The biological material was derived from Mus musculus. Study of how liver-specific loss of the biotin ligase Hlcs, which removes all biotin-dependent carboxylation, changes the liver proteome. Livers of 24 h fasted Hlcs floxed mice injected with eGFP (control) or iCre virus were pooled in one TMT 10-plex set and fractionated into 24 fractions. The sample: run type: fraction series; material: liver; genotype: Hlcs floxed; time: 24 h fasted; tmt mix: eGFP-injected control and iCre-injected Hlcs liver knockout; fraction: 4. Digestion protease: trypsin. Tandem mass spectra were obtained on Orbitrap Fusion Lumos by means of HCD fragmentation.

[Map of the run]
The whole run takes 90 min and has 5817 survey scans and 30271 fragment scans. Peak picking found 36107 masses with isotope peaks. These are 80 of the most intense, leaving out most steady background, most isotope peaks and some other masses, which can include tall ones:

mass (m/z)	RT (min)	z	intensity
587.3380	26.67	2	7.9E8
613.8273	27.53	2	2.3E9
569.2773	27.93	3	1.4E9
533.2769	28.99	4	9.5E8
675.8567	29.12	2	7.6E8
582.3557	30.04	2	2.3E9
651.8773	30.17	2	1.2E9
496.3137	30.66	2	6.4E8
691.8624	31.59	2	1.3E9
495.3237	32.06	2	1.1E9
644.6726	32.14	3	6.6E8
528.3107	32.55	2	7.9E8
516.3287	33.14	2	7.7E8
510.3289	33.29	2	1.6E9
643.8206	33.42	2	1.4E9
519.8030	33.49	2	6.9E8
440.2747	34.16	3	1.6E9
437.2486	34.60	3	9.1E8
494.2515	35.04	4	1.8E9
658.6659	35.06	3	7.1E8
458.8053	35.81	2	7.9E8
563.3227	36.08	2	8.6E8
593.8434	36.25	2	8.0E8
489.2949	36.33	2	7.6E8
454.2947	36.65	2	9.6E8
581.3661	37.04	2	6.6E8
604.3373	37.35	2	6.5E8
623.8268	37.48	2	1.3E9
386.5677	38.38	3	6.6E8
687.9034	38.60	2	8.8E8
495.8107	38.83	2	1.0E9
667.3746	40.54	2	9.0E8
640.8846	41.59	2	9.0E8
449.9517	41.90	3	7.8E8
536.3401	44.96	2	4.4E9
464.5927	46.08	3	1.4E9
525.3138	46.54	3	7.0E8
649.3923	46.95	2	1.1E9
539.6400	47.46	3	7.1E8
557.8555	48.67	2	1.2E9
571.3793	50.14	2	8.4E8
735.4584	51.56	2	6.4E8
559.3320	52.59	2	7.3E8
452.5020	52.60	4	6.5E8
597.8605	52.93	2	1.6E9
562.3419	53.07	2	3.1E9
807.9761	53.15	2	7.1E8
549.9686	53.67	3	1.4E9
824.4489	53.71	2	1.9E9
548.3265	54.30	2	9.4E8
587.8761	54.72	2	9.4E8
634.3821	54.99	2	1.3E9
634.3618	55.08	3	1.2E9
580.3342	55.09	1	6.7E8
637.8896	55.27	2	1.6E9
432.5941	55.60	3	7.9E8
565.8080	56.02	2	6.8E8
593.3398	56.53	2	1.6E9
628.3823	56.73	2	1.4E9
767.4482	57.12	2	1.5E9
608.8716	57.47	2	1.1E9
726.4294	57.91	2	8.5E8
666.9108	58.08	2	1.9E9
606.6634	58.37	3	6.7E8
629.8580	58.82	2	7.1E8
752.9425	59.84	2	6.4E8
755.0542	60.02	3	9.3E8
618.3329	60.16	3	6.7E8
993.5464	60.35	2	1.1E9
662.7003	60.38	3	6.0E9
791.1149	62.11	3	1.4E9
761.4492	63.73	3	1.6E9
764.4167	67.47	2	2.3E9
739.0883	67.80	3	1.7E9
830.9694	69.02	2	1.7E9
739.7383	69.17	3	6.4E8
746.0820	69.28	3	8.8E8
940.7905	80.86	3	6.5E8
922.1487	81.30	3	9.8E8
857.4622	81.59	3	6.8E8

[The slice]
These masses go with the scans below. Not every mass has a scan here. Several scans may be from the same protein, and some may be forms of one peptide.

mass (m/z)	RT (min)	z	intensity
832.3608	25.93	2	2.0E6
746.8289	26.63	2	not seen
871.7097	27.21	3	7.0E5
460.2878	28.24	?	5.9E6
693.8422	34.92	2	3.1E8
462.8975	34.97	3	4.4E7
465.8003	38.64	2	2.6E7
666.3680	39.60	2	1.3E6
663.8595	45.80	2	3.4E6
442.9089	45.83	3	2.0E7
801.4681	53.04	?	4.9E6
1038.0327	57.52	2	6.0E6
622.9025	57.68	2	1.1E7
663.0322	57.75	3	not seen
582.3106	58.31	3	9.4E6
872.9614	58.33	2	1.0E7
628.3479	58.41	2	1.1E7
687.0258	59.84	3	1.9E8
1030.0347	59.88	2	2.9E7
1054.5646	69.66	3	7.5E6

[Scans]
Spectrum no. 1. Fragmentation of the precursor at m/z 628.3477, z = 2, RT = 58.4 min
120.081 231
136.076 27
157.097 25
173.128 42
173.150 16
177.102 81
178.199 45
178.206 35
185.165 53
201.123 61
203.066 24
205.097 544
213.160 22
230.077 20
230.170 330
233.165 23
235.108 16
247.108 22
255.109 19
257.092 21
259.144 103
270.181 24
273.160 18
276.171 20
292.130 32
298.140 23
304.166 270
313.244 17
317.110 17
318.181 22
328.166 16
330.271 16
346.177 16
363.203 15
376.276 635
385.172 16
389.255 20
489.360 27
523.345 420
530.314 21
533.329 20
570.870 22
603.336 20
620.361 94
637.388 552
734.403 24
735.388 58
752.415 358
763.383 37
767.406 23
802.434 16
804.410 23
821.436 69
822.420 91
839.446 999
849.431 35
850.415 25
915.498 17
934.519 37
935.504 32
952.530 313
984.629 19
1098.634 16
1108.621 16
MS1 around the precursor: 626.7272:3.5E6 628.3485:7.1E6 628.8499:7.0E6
Best match: FGVLSDNFK[TMT6plex]
ID confidence: confident
Assigned peaks: 120.081 imm F | 157.097 int. GV | 173.128 int. LS-CO | 177.102 a_2 | 185.165 int. VL-CO | 201.123 int. LS | 203.066 int. SD | 205.097 b_2 | 213.160 int. VL | 230.077 int. DN | 230.170 whole tag | 270.181 int. GVL | 276.171 a_3 | 304.166 b_3 | 317.110 int. SDN | 376.276 y_1 | 523.345 y_2 | 620.361 y_3-NH3 | 637.388 y_3 | 734.403 y_4-H2O | 735.388 y_4-NH3 | 752.415 y_4 | 821.436 y_5-H2O | 822.420 y_5-NH3 | 839.446 y_5 | 934.519 y_6-H2O | 935.504 y_6-NH3 | 952.530 y_6 | 1108.621 y_8

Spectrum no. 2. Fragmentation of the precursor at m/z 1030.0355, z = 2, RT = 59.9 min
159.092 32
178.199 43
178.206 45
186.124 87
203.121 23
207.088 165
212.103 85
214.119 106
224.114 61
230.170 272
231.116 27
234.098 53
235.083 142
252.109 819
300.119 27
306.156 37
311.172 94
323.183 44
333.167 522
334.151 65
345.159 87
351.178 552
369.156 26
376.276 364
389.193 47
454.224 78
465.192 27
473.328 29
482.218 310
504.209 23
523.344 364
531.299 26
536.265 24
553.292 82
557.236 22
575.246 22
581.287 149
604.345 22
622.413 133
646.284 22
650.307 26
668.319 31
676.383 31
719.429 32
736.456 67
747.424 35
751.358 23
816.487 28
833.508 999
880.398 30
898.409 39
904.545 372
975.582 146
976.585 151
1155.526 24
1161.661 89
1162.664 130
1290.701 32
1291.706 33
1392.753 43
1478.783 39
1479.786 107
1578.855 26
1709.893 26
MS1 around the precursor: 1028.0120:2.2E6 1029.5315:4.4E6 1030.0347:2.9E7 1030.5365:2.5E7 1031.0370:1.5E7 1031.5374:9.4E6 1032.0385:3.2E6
Best match: HNVMVSTEWAAPNVFK[TMT6plex]
ID confidence: confident
Assigned peaks: 159.092 imm W | 186.124 int. NV-CO | 203.121 int. VM-CO | 212.103 int. PN | 214.119 int. NV | 224.114 a_2 | 230.170 whole tag | 231.116 int. VM | 234.098 b_2-H2O | 235.083 b_2-NH3 | 252.109 b_2 | 311.172 int. PNV | 323.183 a_3 | 333.167 b_3-H2O | 334.151 b_3-NH3 | 345.159 int. NVM | 351.178 b_3 | 376.276 y_1 | 454.224 a_4 | 465.192 b_4-NH3 | 482.218 b_4 | 504.209 int. STEW | 523.344 y_2 | 553.292 a_5 | 581.287 b_5 | 622.413 y_3 | 650.307 b_6-H2O | 668.319 b_6 | 719.429 y_4-NH3 | 736.456 y_4 | 751.358 b_7-H2O | 816.487 y_5-NH3 | 833.508 y_5 | 880.398 b_8-H2O | 898.409 b_8 | 904.545 y_6 | 975.582 y_7 | 976.585 y_7 M+1 | 1155.526 b_10 | 1161.661 y_8 | 1290.701 y_9 | 1291.706 y_9 M+1 | 1478.783 y_11

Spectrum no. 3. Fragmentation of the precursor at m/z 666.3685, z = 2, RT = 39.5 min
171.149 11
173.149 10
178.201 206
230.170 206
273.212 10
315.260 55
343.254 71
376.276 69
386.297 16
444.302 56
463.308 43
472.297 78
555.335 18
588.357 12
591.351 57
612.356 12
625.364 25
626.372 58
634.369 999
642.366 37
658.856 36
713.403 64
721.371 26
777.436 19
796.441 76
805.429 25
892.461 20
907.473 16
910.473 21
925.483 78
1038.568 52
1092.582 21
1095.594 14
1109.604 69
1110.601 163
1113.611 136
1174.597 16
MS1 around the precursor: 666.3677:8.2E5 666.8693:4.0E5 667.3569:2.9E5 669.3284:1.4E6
Best match: [TMT6plex]-LEM[Oxidation]SYSK[TMT6plex]
ID confidence: confident
Assigned peaks: 230.170 whole tag | 315.260 a_1 | 343.254 b_1 | 376.276 y_1 | 444.302 a_2 | 463.308 y_2 | 472.297 b_2 | 555.335 b_3-CH4SO | 626.372 y_3 | 634.369 precursor-CH4SO++ | 642.366 b_4-CH4SO | 713.403 y_4 | 796.441 y_5-CH4SO | 805.429 b_5-CH4SO | 892.461 b_6-CH4SO | 925.483 y_6-CH4SO

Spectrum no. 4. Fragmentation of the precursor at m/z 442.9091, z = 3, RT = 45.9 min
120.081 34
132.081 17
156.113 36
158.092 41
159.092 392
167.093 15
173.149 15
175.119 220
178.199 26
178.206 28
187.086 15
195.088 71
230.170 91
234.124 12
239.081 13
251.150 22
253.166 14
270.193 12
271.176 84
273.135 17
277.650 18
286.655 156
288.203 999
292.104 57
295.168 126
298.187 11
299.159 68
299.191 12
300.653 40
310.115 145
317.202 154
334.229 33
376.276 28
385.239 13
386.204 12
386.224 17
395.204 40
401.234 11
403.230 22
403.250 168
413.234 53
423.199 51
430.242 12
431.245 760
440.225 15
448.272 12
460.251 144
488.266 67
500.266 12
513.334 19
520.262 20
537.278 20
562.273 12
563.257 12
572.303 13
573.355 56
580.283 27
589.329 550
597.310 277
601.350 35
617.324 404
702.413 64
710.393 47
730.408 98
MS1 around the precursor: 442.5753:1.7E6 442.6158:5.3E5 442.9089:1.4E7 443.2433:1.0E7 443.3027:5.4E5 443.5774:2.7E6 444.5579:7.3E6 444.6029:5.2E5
Best match: [TMT6plex]-SNWLHGDIR
ID confidence: confident
Assigned peaks: 158.092 y_1-NH3 | 159.092 imm W | 167.093 int. HG-CO | 175.119 y_1 | 195.088 int. HG | 230.170 whole tag | 251.150 int. LH | 270.193 y_2-H2O | 271.176 y_2-NH3 | 288.203 y_2 | 299.159 y_5++ | 310.115 int. HGD | 317.202 b_1 | 386.204 y_3-NH3 | 403.230 y_3 | 403.250 a_2 | 413.234 b_2-H2O | 423.199 int. LHGD | 431.245 b_2 | 440.225 y_7-NH3++ | 460.251 y_4 | 520.262 b_7++ | 580.283 y_5-NH3 | 589.329 a_3 | 597.310 y_5 | 617.324 b_3 | 702.413 a_4 | 710.393 y_6 | 730.408 b_4

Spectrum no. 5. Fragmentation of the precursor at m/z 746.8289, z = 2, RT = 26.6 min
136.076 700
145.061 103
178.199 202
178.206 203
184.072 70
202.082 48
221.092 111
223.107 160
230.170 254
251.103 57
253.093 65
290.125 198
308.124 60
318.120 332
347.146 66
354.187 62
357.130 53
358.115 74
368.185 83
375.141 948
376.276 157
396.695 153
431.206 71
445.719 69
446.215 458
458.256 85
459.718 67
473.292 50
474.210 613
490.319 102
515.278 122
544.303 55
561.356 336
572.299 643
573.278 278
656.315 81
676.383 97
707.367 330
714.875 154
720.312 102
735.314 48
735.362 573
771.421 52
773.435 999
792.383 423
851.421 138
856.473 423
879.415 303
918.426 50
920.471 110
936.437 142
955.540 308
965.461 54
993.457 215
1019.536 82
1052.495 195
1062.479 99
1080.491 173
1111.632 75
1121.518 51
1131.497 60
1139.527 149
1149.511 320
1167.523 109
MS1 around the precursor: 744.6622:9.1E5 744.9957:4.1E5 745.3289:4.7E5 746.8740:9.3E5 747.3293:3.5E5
Best match: [TMT6plex]-GGGGGGYGSGGSSYGS
ID confidence: confident
Assigned peaks: 136.076 imm Y | 145.061 y_2-H2O | 184.072 int. GSG-H2O | 202.082 int. GSG | 230.170 whole tag | 308.124 y_3-H2O | 458.256 b_4 | 515.278 b_5 | 544.303 a_6 | 572.299 b_6 | 707.367 a_7 | 735.362 b_7 | 792.383 b_8 | 851.421 a_9 | 879.415 b_9 | 918.426 b_10-H2O | 936.437 b_10 | 965.461 a_11 | 993.457 b_11 | 1052.495 a_12 | 1062.479 b_12-H2O | 1080.491 b_12 | 1139.527 a_13 | 1149.511 b_13-H2O | 1167.523 b_13

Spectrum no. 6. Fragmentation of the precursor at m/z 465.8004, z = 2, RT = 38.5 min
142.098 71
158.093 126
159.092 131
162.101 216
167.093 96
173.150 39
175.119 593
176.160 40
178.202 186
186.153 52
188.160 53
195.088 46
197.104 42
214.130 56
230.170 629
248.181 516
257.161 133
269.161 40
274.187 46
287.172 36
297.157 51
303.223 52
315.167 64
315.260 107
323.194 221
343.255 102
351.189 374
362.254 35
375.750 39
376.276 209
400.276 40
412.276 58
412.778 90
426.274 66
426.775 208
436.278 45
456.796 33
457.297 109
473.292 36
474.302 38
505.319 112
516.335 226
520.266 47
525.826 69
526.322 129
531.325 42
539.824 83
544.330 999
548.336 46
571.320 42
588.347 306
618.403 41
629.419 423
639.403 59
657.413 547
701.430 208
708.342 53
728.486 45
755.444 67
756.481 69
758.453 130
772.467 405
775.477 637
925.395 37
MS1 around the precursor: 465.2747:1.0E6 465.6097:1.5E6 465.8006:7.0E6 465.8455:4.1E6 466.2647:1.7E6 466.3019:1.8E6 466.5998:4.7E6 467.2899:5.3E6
Best match: [TMT6plex]-LGGSIVR
ID confidence: confident
Assigned peaks: 158.093 y_1-NH3 | 175.119 y_1 | 230.170 whole tag | 257.161 y_2-NH3 | 274.187 y_2 | 315.167 int. GGSI | 315.260 a_1 | 343.255 b_1 | 400.276 b_2 | 456.796 precursor-H2O++ | 457.297 b_3 | 474.302 y_4 | 516.335 a_4 | 526.322 b_4-H2O | 531.325 y_5 | 544.330 b_4 | 571.320 y_6-NH3 | 588.347 y_6 | 629.419 a_5 | 639.403 b_5-H2O | 657.413 b_5 | 728.486 a_6 | 756.481 b_6

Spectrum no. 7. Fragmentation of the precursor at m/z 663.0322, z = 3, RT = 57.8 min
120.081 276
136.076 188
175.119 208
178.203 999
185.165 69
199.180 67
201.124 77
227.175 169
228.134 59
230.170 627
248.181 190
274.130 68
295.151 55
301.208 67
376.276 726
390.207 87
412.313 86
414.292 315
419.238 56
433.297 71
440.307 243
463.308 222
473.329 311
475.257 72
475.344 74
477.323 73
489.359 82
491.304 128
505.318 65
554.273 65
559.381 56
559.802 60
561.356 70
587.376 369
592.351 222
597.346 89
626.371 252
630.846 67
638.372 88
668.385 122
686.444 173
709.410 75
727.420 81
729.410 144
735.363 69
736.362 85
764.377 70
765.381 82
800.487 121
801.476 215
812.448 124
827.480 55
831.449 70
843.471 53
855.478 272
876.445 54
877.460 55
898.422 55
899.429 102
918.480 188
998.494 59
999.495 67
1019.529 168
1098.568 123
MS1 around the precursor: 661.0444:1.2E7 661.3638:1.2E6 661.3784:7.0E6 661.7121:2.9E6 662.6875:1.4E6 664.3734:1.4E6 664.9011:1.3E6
Best match: [TMT6plex]-ALPDTQITSYAATLHR
ID confidence: confident
Assigned peaks: 136.076 imm Y | 175.119 y_1 | 230.170 whole tag | 295.151 y_2-NH3 | 301.208 b_1 | 414.292 b_2 | 597.346 y_5 | 626.371 b_4 | 668.385 y_6 | 709.410 b_5-H2O | 727.420 b_5 | 827.480 a_6 | 831.449 y_7 | 855.478 b_6 | 918.480 y_8 | 1019.529 y_9

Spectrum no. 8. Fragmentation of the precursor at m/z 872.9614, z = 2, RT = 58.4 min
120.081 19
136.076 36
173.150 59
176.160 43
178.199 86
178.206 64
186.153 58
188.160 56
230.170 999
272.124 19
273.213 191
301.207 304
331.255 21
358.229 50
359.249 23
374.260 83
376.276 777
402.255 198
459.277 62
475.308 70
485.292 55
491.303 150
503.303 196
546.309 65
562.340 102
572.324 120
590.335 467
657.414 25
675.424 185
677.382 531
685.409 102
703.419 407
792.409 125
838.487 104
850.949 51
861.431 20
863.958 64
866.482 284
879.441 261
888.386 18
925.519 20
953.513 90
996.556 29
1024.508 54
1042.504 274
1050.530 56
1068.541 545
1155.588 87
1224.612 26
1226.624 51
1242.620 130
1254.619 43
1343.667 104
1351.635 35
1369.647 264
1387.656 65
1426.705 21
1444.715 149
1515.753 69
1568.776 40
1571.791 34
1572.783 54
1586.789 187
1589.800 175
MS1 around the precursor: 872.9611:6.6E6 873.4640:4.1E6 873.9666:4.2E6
Best match: [TMT6plex]-ATTSLYSDWDK[TMT6plex]
ID confidence: confident
Assigned peaks: 136.076 imm Y | 230.170 whole tag | 273.213 a_1 | 301.207 b_1 | 359.249 y_1-NH3 | 374.260 a_2 | 376.276 y_1 | 402.255 b_2 | 475.308 a_3 | 485.292 b_3-H2O | 491.303 y_2 | 503.303 b_3 | 562.340 a_4 | 572.324 b_4-H2O | 590.335 b_4 | 675.424 a_5 | 677.382 y_3 | 685.409 b_5-H2O | 703.419 b_5 | 792.409 y_4 | 838.487 a_6 | 861.431 y_5-H2O | 863.958 precursor-H2O++ | 866.482 b_6 | 879.441 y_5 | 925.519 a_7 | 953.513 b_7 | 1042.504 y_6 | 1050.530 b_8-H2O | 1068.541 b_8 | 1155.588 y_7 | 1224.612 y_8-H2O | 1226.624 a_9 | 1242.620 y_8 | 1254.619 b_9 | 1343.667 y_9 | 1351.635 b_10-H2O | 1369.647 b_10 | 1426.705 y_10-H2O | 1444.715 y_10

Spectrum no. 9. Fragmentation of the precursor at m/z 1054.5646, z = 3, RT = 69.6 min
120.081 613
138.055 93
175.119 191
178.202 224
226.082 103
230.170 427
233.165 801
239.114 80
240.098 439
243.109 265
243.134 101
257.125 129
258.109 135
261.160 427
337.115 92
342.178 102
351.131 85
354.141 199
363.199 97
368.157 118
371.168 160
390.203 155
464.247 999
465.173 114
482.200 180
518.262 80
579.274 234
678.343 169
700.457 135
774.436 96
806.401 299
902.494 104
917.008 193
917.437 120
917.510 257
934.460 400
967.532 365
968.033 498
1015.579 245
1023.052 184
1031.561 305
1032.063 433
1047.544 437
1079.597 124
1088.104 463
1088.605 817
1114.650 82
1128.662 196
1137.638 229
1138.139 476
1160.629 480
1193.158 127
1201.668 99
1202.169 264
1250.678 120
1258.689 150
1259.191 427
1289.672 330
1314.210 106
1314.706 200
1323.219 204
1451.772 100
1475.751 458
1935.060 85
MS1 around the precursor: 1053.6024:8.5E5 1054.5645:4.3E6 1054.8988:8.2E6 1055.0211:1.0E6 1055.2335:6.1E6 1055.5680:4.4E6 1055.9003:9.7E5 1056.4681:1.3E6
Best match: FLEQQNQVLQTK[TMT6plex]WELLQQVDTSTR
ID confidence: confident
Assigned peaks: 120.081 imm F | 175.119 y_1 | 230.170 whole tag | 233.165 a_2 | 240.098 int. EQ-H2O | 243.109 int. QN | 243.134 int. LE | 257.125 int. QQ | 258.109 int. EQ | 261.160 b_2 | 342.178 int. NQV | 363.199 y_3 | 371.168 int. QQN | 390.203 b_3 | 464.247 y_4 | 518.262 b_4 | 579.274 y_5 | 678.343 y_6 | 700.457 int. LQTK[TMT6plex] | 774.436 int. TK[TMT6plex]WE | 806.401 y_7 | 917.008 y_13++ | 917.437 y_8-NH3 | 917.510 y_13++ M+1 | 934.460 y_8 | 967.532 y_14++ | 968.033 y_14++ M+1 | 1023.052 y_15-NH3++ | 1031.561 y_15++ | 1032.063 y_15++ M+1 | 1047.544 y_9 | 1079.597 y_16-NH3++ | 1088.104 y_16++ | 1088.605 y_16++ M+1 | 1137.638 y_17++ | 1138.139 y_17++ M+1 | 1160.629 y_10 | 1193.158 y_18-NH3++ | 1201.668 y_18++ | 1202.169 y_18++ M+1 | 1258.689 y_19++ | 1259.191 y_19++ M+1 | 1289.672 y_11 | 1314.210 y_20-NH3++ | 1314.706 y_20-NH3++ M+1 | 1475.751 y_12

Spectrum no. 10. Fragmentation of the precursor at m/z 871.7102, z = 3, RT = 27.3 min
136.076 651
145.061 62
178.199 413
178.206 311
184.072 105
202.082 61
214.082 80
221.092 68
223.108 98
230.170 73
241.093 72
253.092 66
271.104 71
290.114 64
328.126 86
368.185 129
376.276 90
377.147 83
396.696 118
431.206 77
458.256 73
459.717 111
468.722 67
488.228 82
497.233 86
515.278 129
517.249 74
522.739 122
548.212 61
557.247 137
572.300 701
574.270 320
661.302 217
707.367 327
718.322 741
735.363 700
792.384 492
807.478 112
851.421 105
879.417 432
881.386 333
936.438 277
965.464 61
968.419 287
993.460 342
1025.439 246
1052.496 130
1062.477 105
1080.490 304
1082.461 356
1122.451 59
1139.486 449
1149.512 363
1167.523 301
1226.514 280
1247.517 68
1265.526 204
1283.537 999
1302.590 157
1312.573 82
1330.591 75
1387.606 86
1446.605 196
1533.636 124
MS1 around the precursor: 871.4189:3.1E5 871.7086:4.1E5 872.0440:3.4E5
Against scan 5, this peptide measures about 1120.47 Da heavier. Shared peaks include that scan's b_6, b_7, b_8, b_9, b_10, b_11, b_12 and b_13.
Best match: [TMT6plex]-GGGGGGYGSGGSSYGSGGGSYGSGGGGGGGR
ID confidence: confident
Assigned peaks: 136.076 imm Y | 145.061 int. GS | 184.072 int. GSG-H2O | 202.082 int. GSG | 221.092 int. GY | 230.170 whole tag | 458.256 b_4 | 515.278 b_5 | 517.249 y_7 | 557.247 y_8-NH3 | 572.300 b_6 | 574.270 y_8 | 661.302 y_9 | 707.367 a_7 | 718.322 y_10 | 735.363 b_7 | 792.384 b_8 | 851.421 a_9 | 879.417 b_9 | 881.386 y_11 | 936.438 b_10 | 965.464 a_11 | 968.419 y_12 | 993.460 b_11 | 1025.439 y_13 | 1052.496 a_12 | 1062.477 b_12-H2O | 1080.490 b_12 | 1082.461 y_14 | 1122.451 y_15-NH3 | 1139.486 y_15 | 1149.512 b_13-H2O | 1167.523 b_13 | 1226.514 y_16 | 1265.526 y_17-H2O | 1283.537 y_17 | 1302.590 a_14 | 1312.573 b_14-H2O | 1330.591 b_14 | 1387.606 b_15 | 1446.605 y_18 | 1533.636 y_19

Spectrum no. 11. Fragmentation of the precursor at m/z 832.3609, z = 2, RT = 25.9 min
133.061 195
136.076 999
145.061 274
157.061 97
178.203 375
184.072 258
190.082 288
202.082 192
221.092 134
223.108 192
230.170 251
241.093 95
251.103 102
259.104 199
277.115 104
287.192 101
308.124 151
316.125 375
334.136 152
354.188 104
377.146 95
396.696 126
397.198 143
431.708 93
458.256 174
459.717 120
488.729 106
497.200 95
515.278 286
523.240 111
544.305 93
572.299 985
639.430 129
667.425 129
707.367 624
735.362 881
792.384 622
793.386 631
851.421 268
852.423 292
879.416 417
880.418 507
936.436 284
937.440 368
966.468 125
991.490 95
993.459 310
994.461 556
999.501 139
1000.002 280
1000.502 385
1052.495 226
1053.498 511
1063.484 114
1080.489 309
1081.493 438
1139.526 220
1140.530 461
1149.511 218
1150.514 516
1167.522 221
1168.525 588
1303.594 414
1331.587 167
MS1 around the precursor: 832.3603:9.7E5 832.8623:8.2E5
Against scan 5, this peptide measures about 171.06 Da heavier. Shared peaks include scan 5's b_6, b_7, b_8, b_9, b_10, b_11, b_12 and b_13.
Best match: [TMT6plex]-GGGGGGYGSGGSSYGSGGG
ID confidence: confident
Assigned peaks: 133.061 y_2 | 136.076 imm Y | 184.072 int. GSG-H2O | 190.082 y_3 | 202.082 int. GSG | 230.170 whole tag | 259.104 y_4-H2O | 277.115 y_4 | 287.192 b_1 | 308.124 int. YGS | 316.125 y_5-H2O | 334.136 y_5 | 458.256 b_4 | 497.200 y_6 | 515.278 b_5 | 544.305 a_6 | 572.299 b_6 | 707.367 a_7 | 735.362 b_7 | 792.384 b_8 | 793.386 b_8 M+1 | 851.421 a_9 | 852.423 a_9 M+1 | 879.416 b_9 | 936.436 b_10 | 993.459 b_11 | 1052.495 a_12 | 1080.489 b_12 | 1139.526 a_13 | 1149.511 b_13-H2O | 1167.522 b_13

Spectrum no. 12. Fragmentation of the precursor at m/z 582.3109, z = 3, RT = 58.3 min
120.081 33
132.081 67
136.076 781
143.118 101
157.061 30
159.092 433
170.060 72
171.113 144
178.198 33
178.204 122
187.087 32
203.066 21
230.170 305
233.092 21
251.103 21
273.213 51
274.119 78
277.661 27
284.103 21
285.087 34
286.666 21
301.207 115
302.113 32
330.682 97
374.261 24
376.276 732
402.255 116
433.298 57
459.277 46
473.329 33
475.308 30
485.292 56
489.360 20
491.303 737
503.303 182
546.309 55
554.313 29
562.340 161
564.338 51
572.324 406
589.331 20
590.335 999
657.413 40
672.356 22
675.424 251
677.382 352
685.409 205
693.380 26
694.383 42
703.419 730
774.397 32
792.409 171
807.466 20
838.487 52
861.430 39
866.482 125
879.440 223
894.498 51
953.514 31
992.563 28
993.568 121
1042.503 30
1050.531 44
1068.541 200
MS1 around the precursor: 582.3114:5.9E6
Same neutral mass as scan 8, in a different charge state and at about the same time. Recurring here: scan 8's b_7, b_8, y_1, y_2, y_3, y_4, y_5 and y_6.
Best match: [TMT6plex]-ATTSLYSDWDK[TMT6plex]
ID confidence: confident
Assigned peaks: 136.076 imm Y | 159.092 imm W | 203.066 int. SD | 230.170 whole tag | 233.092 int. YS-H2O | 251.103 int. YS | 273.213 a_1 | 274.119 int. DW-CO | 301.207 b_1 | 302.113 int. DW | 330.682 y_3-NH3++ | 374.261 a_2 | 376.276 y_1 | 402.255 b_2 | 475.308 a_3 | 485.292 b_3-H2O | 491.303 y_2 | 503.303 b_3 | 562.340 a_4 | 572.324 b_4-H2O | 590.335 b_4 | 675.424 a_5 | 677.382 y_3 | 685.409 b_5-H2O | 703.419 b_5 | 774.397 y_4-H2O | 792.409 y_4 | 838.487 a_6 | 861.430 y_5-H2O | 866.482 b_6 | 879.440 y_5 | 953.514 b_7 | 1042.503 y_6 | 1050.531 b_8-H2O | 1068.541 b_8

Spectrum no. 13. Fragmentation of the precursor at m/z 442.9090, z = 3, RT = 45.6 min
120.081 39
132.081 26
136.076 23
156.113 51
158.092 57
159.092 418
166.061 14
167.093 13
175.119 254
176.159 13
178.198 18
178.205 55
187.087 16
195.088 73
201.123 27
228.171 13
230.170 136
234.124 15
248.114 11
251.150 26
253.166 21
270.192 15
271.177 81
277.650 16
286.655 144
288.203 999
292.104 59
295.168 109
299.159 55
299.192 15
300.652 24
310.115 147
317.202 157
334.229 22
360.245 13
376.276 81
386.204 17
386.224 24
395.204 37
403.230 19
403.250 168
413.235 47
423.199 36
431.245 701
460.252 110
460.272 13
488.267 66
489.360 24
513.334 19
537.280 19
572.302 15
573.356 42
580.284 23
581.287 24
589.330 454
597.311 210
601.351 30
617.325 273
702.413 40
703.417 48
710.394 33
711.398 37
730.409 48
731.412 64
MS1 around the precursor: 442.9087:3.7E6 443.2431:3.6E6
Same precursor as scan 4 and at about the same time. Shared peaks include scan 4's b_4, y_1, y_2, y_3, y_4, y_5, y_5++ and y_6.
Best match: [TMT6plex]-SNWLHGDIR
ID confidence: confident
Assigned peaks: 158.092 y_1-NH3 | 159.092 imm W | 167.093 int. HG-CO | 175.119 y_1 | 195.088 int. HG | 230.170 whole tag | 251.150 int. LH | 270.192 y_2-H2O | 271.177 y_2-NH3 | 288.203 y_2 | 299.159 y_5++ | 310.115 int. HGD | 317.202 b_1 | 386.204 y_3-NH3 | 403.230 y_3 | 403.250 a_2 | 413.235 b_2-H2O | 423.199 int. LHGD | 431.245 b_2 | 460.252 y_4 | 580.284 y_5-NH3 | 589.330 a_3 | 597.311 y_5 | 617.325 b_3 | 702.413 a_4 | 710.394 y_6 | 730.409 b_4

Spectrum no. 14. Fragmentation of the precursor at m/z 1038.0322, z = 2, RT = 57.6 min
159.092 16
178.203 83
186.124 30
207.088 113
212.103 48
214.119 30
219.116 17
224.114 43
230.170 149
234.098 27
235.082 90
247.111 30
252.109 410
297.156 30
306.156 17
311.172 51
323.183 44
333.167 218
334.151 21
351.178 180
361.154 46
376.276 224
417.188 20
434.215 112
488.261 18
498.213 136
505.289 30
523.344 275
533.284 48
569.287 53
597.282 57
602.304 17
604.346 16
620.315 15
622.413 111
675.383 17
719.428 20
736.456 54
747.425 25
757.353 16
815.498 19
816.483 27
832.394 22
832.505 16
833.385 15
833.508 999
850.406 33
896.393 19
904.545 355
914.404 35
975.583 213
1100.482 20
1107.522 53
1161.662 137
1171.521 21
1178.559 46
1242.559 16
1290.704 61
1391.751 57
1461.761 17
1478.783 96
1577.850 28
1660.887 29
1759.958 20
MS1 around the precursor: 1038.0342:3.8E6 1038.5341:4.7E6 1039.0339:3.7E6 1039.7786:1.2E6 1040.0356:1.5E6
Compared with scan 2, this peptide measures about 15.99 Da heavier. Shared peaks include that scan's y_3, y_4, y_5, y_6, y_7, y_8, y_9 and y_11. Shifted by that mass: that scan's b_4 to 498.213, b_5 to 597.282, b_8 to 914.404, b_10 to 1171.521.
Best match: HNVM[Oxidation]VSTEWAAPNVFK[TMT6plex]
ID confidence: confident
Assigned peaks: 159.092 imm W | 186.124 int. NV-CO | 212.103 int. PN | 214.119 int. NV | 219.116 int. VM[Oxidation]-CO | 224.114 a_2 | 230.170 whole tag | 234.098 b_2-H2O | 235.082 b_2-NH3 | 247.111 int. VM[Oxidation] | 252.109 b_2 | 311.172 int. PNV | 323.183 a_3 | 333.167 b_3-H2O | 334.151 b_3-NH3 | 351.178 b_3 | 361.154 int. NVM[Oxidation] | 376.276 y_1 | 434.215 b_4-CH4SO | 498.213 b_4 | 523.344 y_2 | 533.284 b_5-CH4SO | 569.287 a_5 | 597.282 b_5 | 620.315 b_6-CH4SO | 622.413 y_3 | 719.428 y_4-NH3 | 736.456 y_4 | 816.483 y_5-NH3 | 833.508 y_5 | 850.406 b_15++ | 896.393 b_8-H2O | 904.545 y_6 | 914.404 b_8 | 975.583 y_7 | 1100.482 b_9 | 1107.522 b_10-CH4SO | 1161.662 y_8 | 1171.521 b_10 | 1178.559 b_11-CH4SO | 1242.559 b_11 | 1290.704 y_9 | 1391.751 y_10 | 1461.761 y_11-NH3 | 1478.783 y_11 | 1577.850 y_12 | 1660.887 y_13-CH4SO | 1759.958 y_14-CH4SO

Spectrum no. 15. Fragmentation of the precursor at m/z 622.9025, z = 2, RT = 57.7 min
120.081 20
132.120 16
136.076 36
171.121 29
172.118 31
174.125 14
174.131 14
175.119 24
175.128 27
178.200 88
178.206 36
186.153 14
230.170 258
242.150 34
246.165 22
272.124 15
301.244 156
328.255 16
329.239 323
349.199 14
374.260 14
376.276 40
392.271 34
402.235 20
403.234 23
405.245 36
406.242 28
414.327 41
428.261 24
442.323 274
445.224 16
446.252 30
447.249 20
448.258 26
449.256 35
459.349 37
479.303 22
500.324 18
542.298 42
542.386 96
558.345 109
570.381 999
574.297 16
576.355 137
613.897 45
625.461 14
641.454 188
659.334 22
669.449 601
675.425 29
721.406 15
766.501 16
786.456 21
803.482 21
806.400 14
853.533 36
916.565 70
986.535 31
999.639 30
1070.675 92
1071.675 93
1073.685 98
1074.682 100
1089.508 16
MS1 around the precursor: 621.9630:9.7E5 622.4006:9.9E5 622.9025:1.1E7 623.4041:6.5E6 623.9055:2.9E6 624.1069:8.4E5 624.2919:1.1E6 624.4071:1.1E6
Best match: no reliable match

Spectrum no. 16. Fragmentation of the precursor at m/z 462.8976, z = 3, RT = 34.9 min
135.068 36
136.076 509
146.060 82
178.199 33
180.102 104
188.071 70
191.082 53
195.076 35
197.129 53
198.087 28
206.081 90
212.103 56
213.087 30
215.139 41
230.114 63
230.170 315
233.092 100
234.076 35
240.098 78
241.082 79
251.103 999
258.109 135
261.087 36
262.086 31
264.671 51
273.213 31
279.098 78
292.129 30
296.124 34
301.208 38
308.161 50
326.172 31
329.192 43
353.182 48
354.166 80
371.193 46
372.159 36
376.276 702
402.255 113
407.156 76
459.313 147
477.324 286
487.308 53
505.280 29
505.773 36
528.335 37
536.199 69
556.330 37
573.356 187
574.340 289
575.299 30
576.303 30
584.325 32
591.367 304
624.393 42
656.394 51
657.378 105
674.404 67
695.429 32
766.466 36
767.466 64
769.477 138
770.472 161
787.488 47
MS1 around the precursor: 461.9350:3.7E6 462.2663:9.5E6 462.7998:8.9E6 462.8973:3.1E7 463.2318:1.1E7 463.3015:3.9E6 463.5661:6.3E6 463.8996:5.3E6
Best match: DYQELM[Oxidation]NTK[TMT6plex]
ID confidence: confident
Assigned peaks: 136.076 imm Y | 230.114 int. QE-CO | 230.170 whole tag | 240.098 int. QE-H2O | 251.103 a_2 | 258.109 int. QE | 261.087 b_2-H2O | 262.086 int. M[Oxidation]N | 279.098 b_2 | 292.129 int. YQ | 353.182 int. QEL-H2O | 371.193 int. QEL | 376.276 y_1 | 407.156 b_3 | 459.313 y_2-H2O | 477.324 y_2 | 536.199 b_4 | 573.356 y_3-H2O | 574.340 y_3-NH3 | 591.367 y_3 | 674.404 y_4-CH4SO | 787.488 y_5-CH4SO

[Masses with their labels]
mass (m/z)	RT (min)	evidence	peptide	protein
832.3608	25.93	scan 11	[TMT6plex]-GGGGGGYGSGGSSYGSGGG	KRT1 of Homo sapiens (or a close relative), a contaminant
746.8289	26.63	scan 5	[TMT6plex]-GGGGGGYGSGGSSYGS	KRT1 of Homo sapiens (or a close relative), a contaminant
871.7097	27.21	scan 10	[TMT6plex]-GGGGGGYGSGGSSYGSGGGSYGSGGGGGGGR	KRT1 of Homo sapiens (or a close relative), a contaminant
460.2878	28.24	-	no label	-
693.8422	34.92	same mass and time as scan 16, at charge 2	DYQELM[Oxidation]NTK[TMT6plex]	KRT1 of Homo sapiens (or a close relative), a contaminant
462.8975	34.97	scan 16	DYQELM[Oxidation]NTK[TMT6plex]	KRT1 of Homo sapiens (or a close relative), a contaminant
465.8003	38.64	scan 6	[TMT6plex]-LGGSIVR	Selenbp2 (or a close relative)
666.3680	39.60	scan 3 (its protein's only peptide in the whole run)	[TMT6plex]-LEM[Oxidation]SYSK[TMT6plex]	Dpagt1 (rests on one peptide)
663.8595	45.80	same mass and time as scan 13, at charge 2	[TMT6plex]-SNWLHGDIR	Selenbp2 (or a close relative)
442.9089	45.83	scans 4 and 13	[TMT6plex]-SNWLHGDIR	Selenbp2 (or a close relative)
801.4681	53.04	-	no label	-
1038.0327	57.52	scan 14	HNVM[Oxidation]VSTEWAAPNVFK[TMT6plex]	Selenbp2 (or a close relative)
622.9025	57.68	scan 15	no label	-
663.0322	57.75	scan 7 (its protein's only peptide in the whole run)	[TMT6plex]-ALPDTQITSYAATLHR	Hycc2 (rests on one peptide)
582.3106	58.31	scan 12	[TMT6plex]-ATTSLYSDWDK[TMT6plex]	Selenbp2
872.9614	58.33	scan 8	[TMT6plex]-ATTSLYSDWDK[TMT6plex]	Selenbp2
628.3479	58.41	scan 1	FGVLSDNFK[TMT6plex]	Ppat
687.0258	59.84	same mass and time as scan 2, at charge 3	HNVMVSTEWAAPNVFK[TMT6plex]	Selenbp2 (or a close relative)
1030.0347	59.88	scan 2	HNVMVSTEWAAPNVFK[TMT6plex]	Selenbp2 (or a close relative)
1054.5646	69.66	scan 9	FLEQQNQVLQTK[TMT6plex]WELLQQVDTSTR	KRT1 of Homo sapiens (or a close relative), a contaminant

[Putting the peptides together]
- Scans 2, 4, 6, 8, 12, 13 and 14: 4 peptides of Selenium-binding protein 2 (Selenbp2, Q63836). These scans cover residues 196-211, 325-333, 351-357 and 401-411 of its 472 residues. 3 of the peptides could also come from a close relative.
- Scans 5, 9, 10, 11 and 16: 5 peptides of Keratin, type II cytoskeletal 1 (KRT1, P04264, Homo sapiens), a common contaminant. These scans cover residues 200-223, 464-472 and 519-549 of its 644 residues.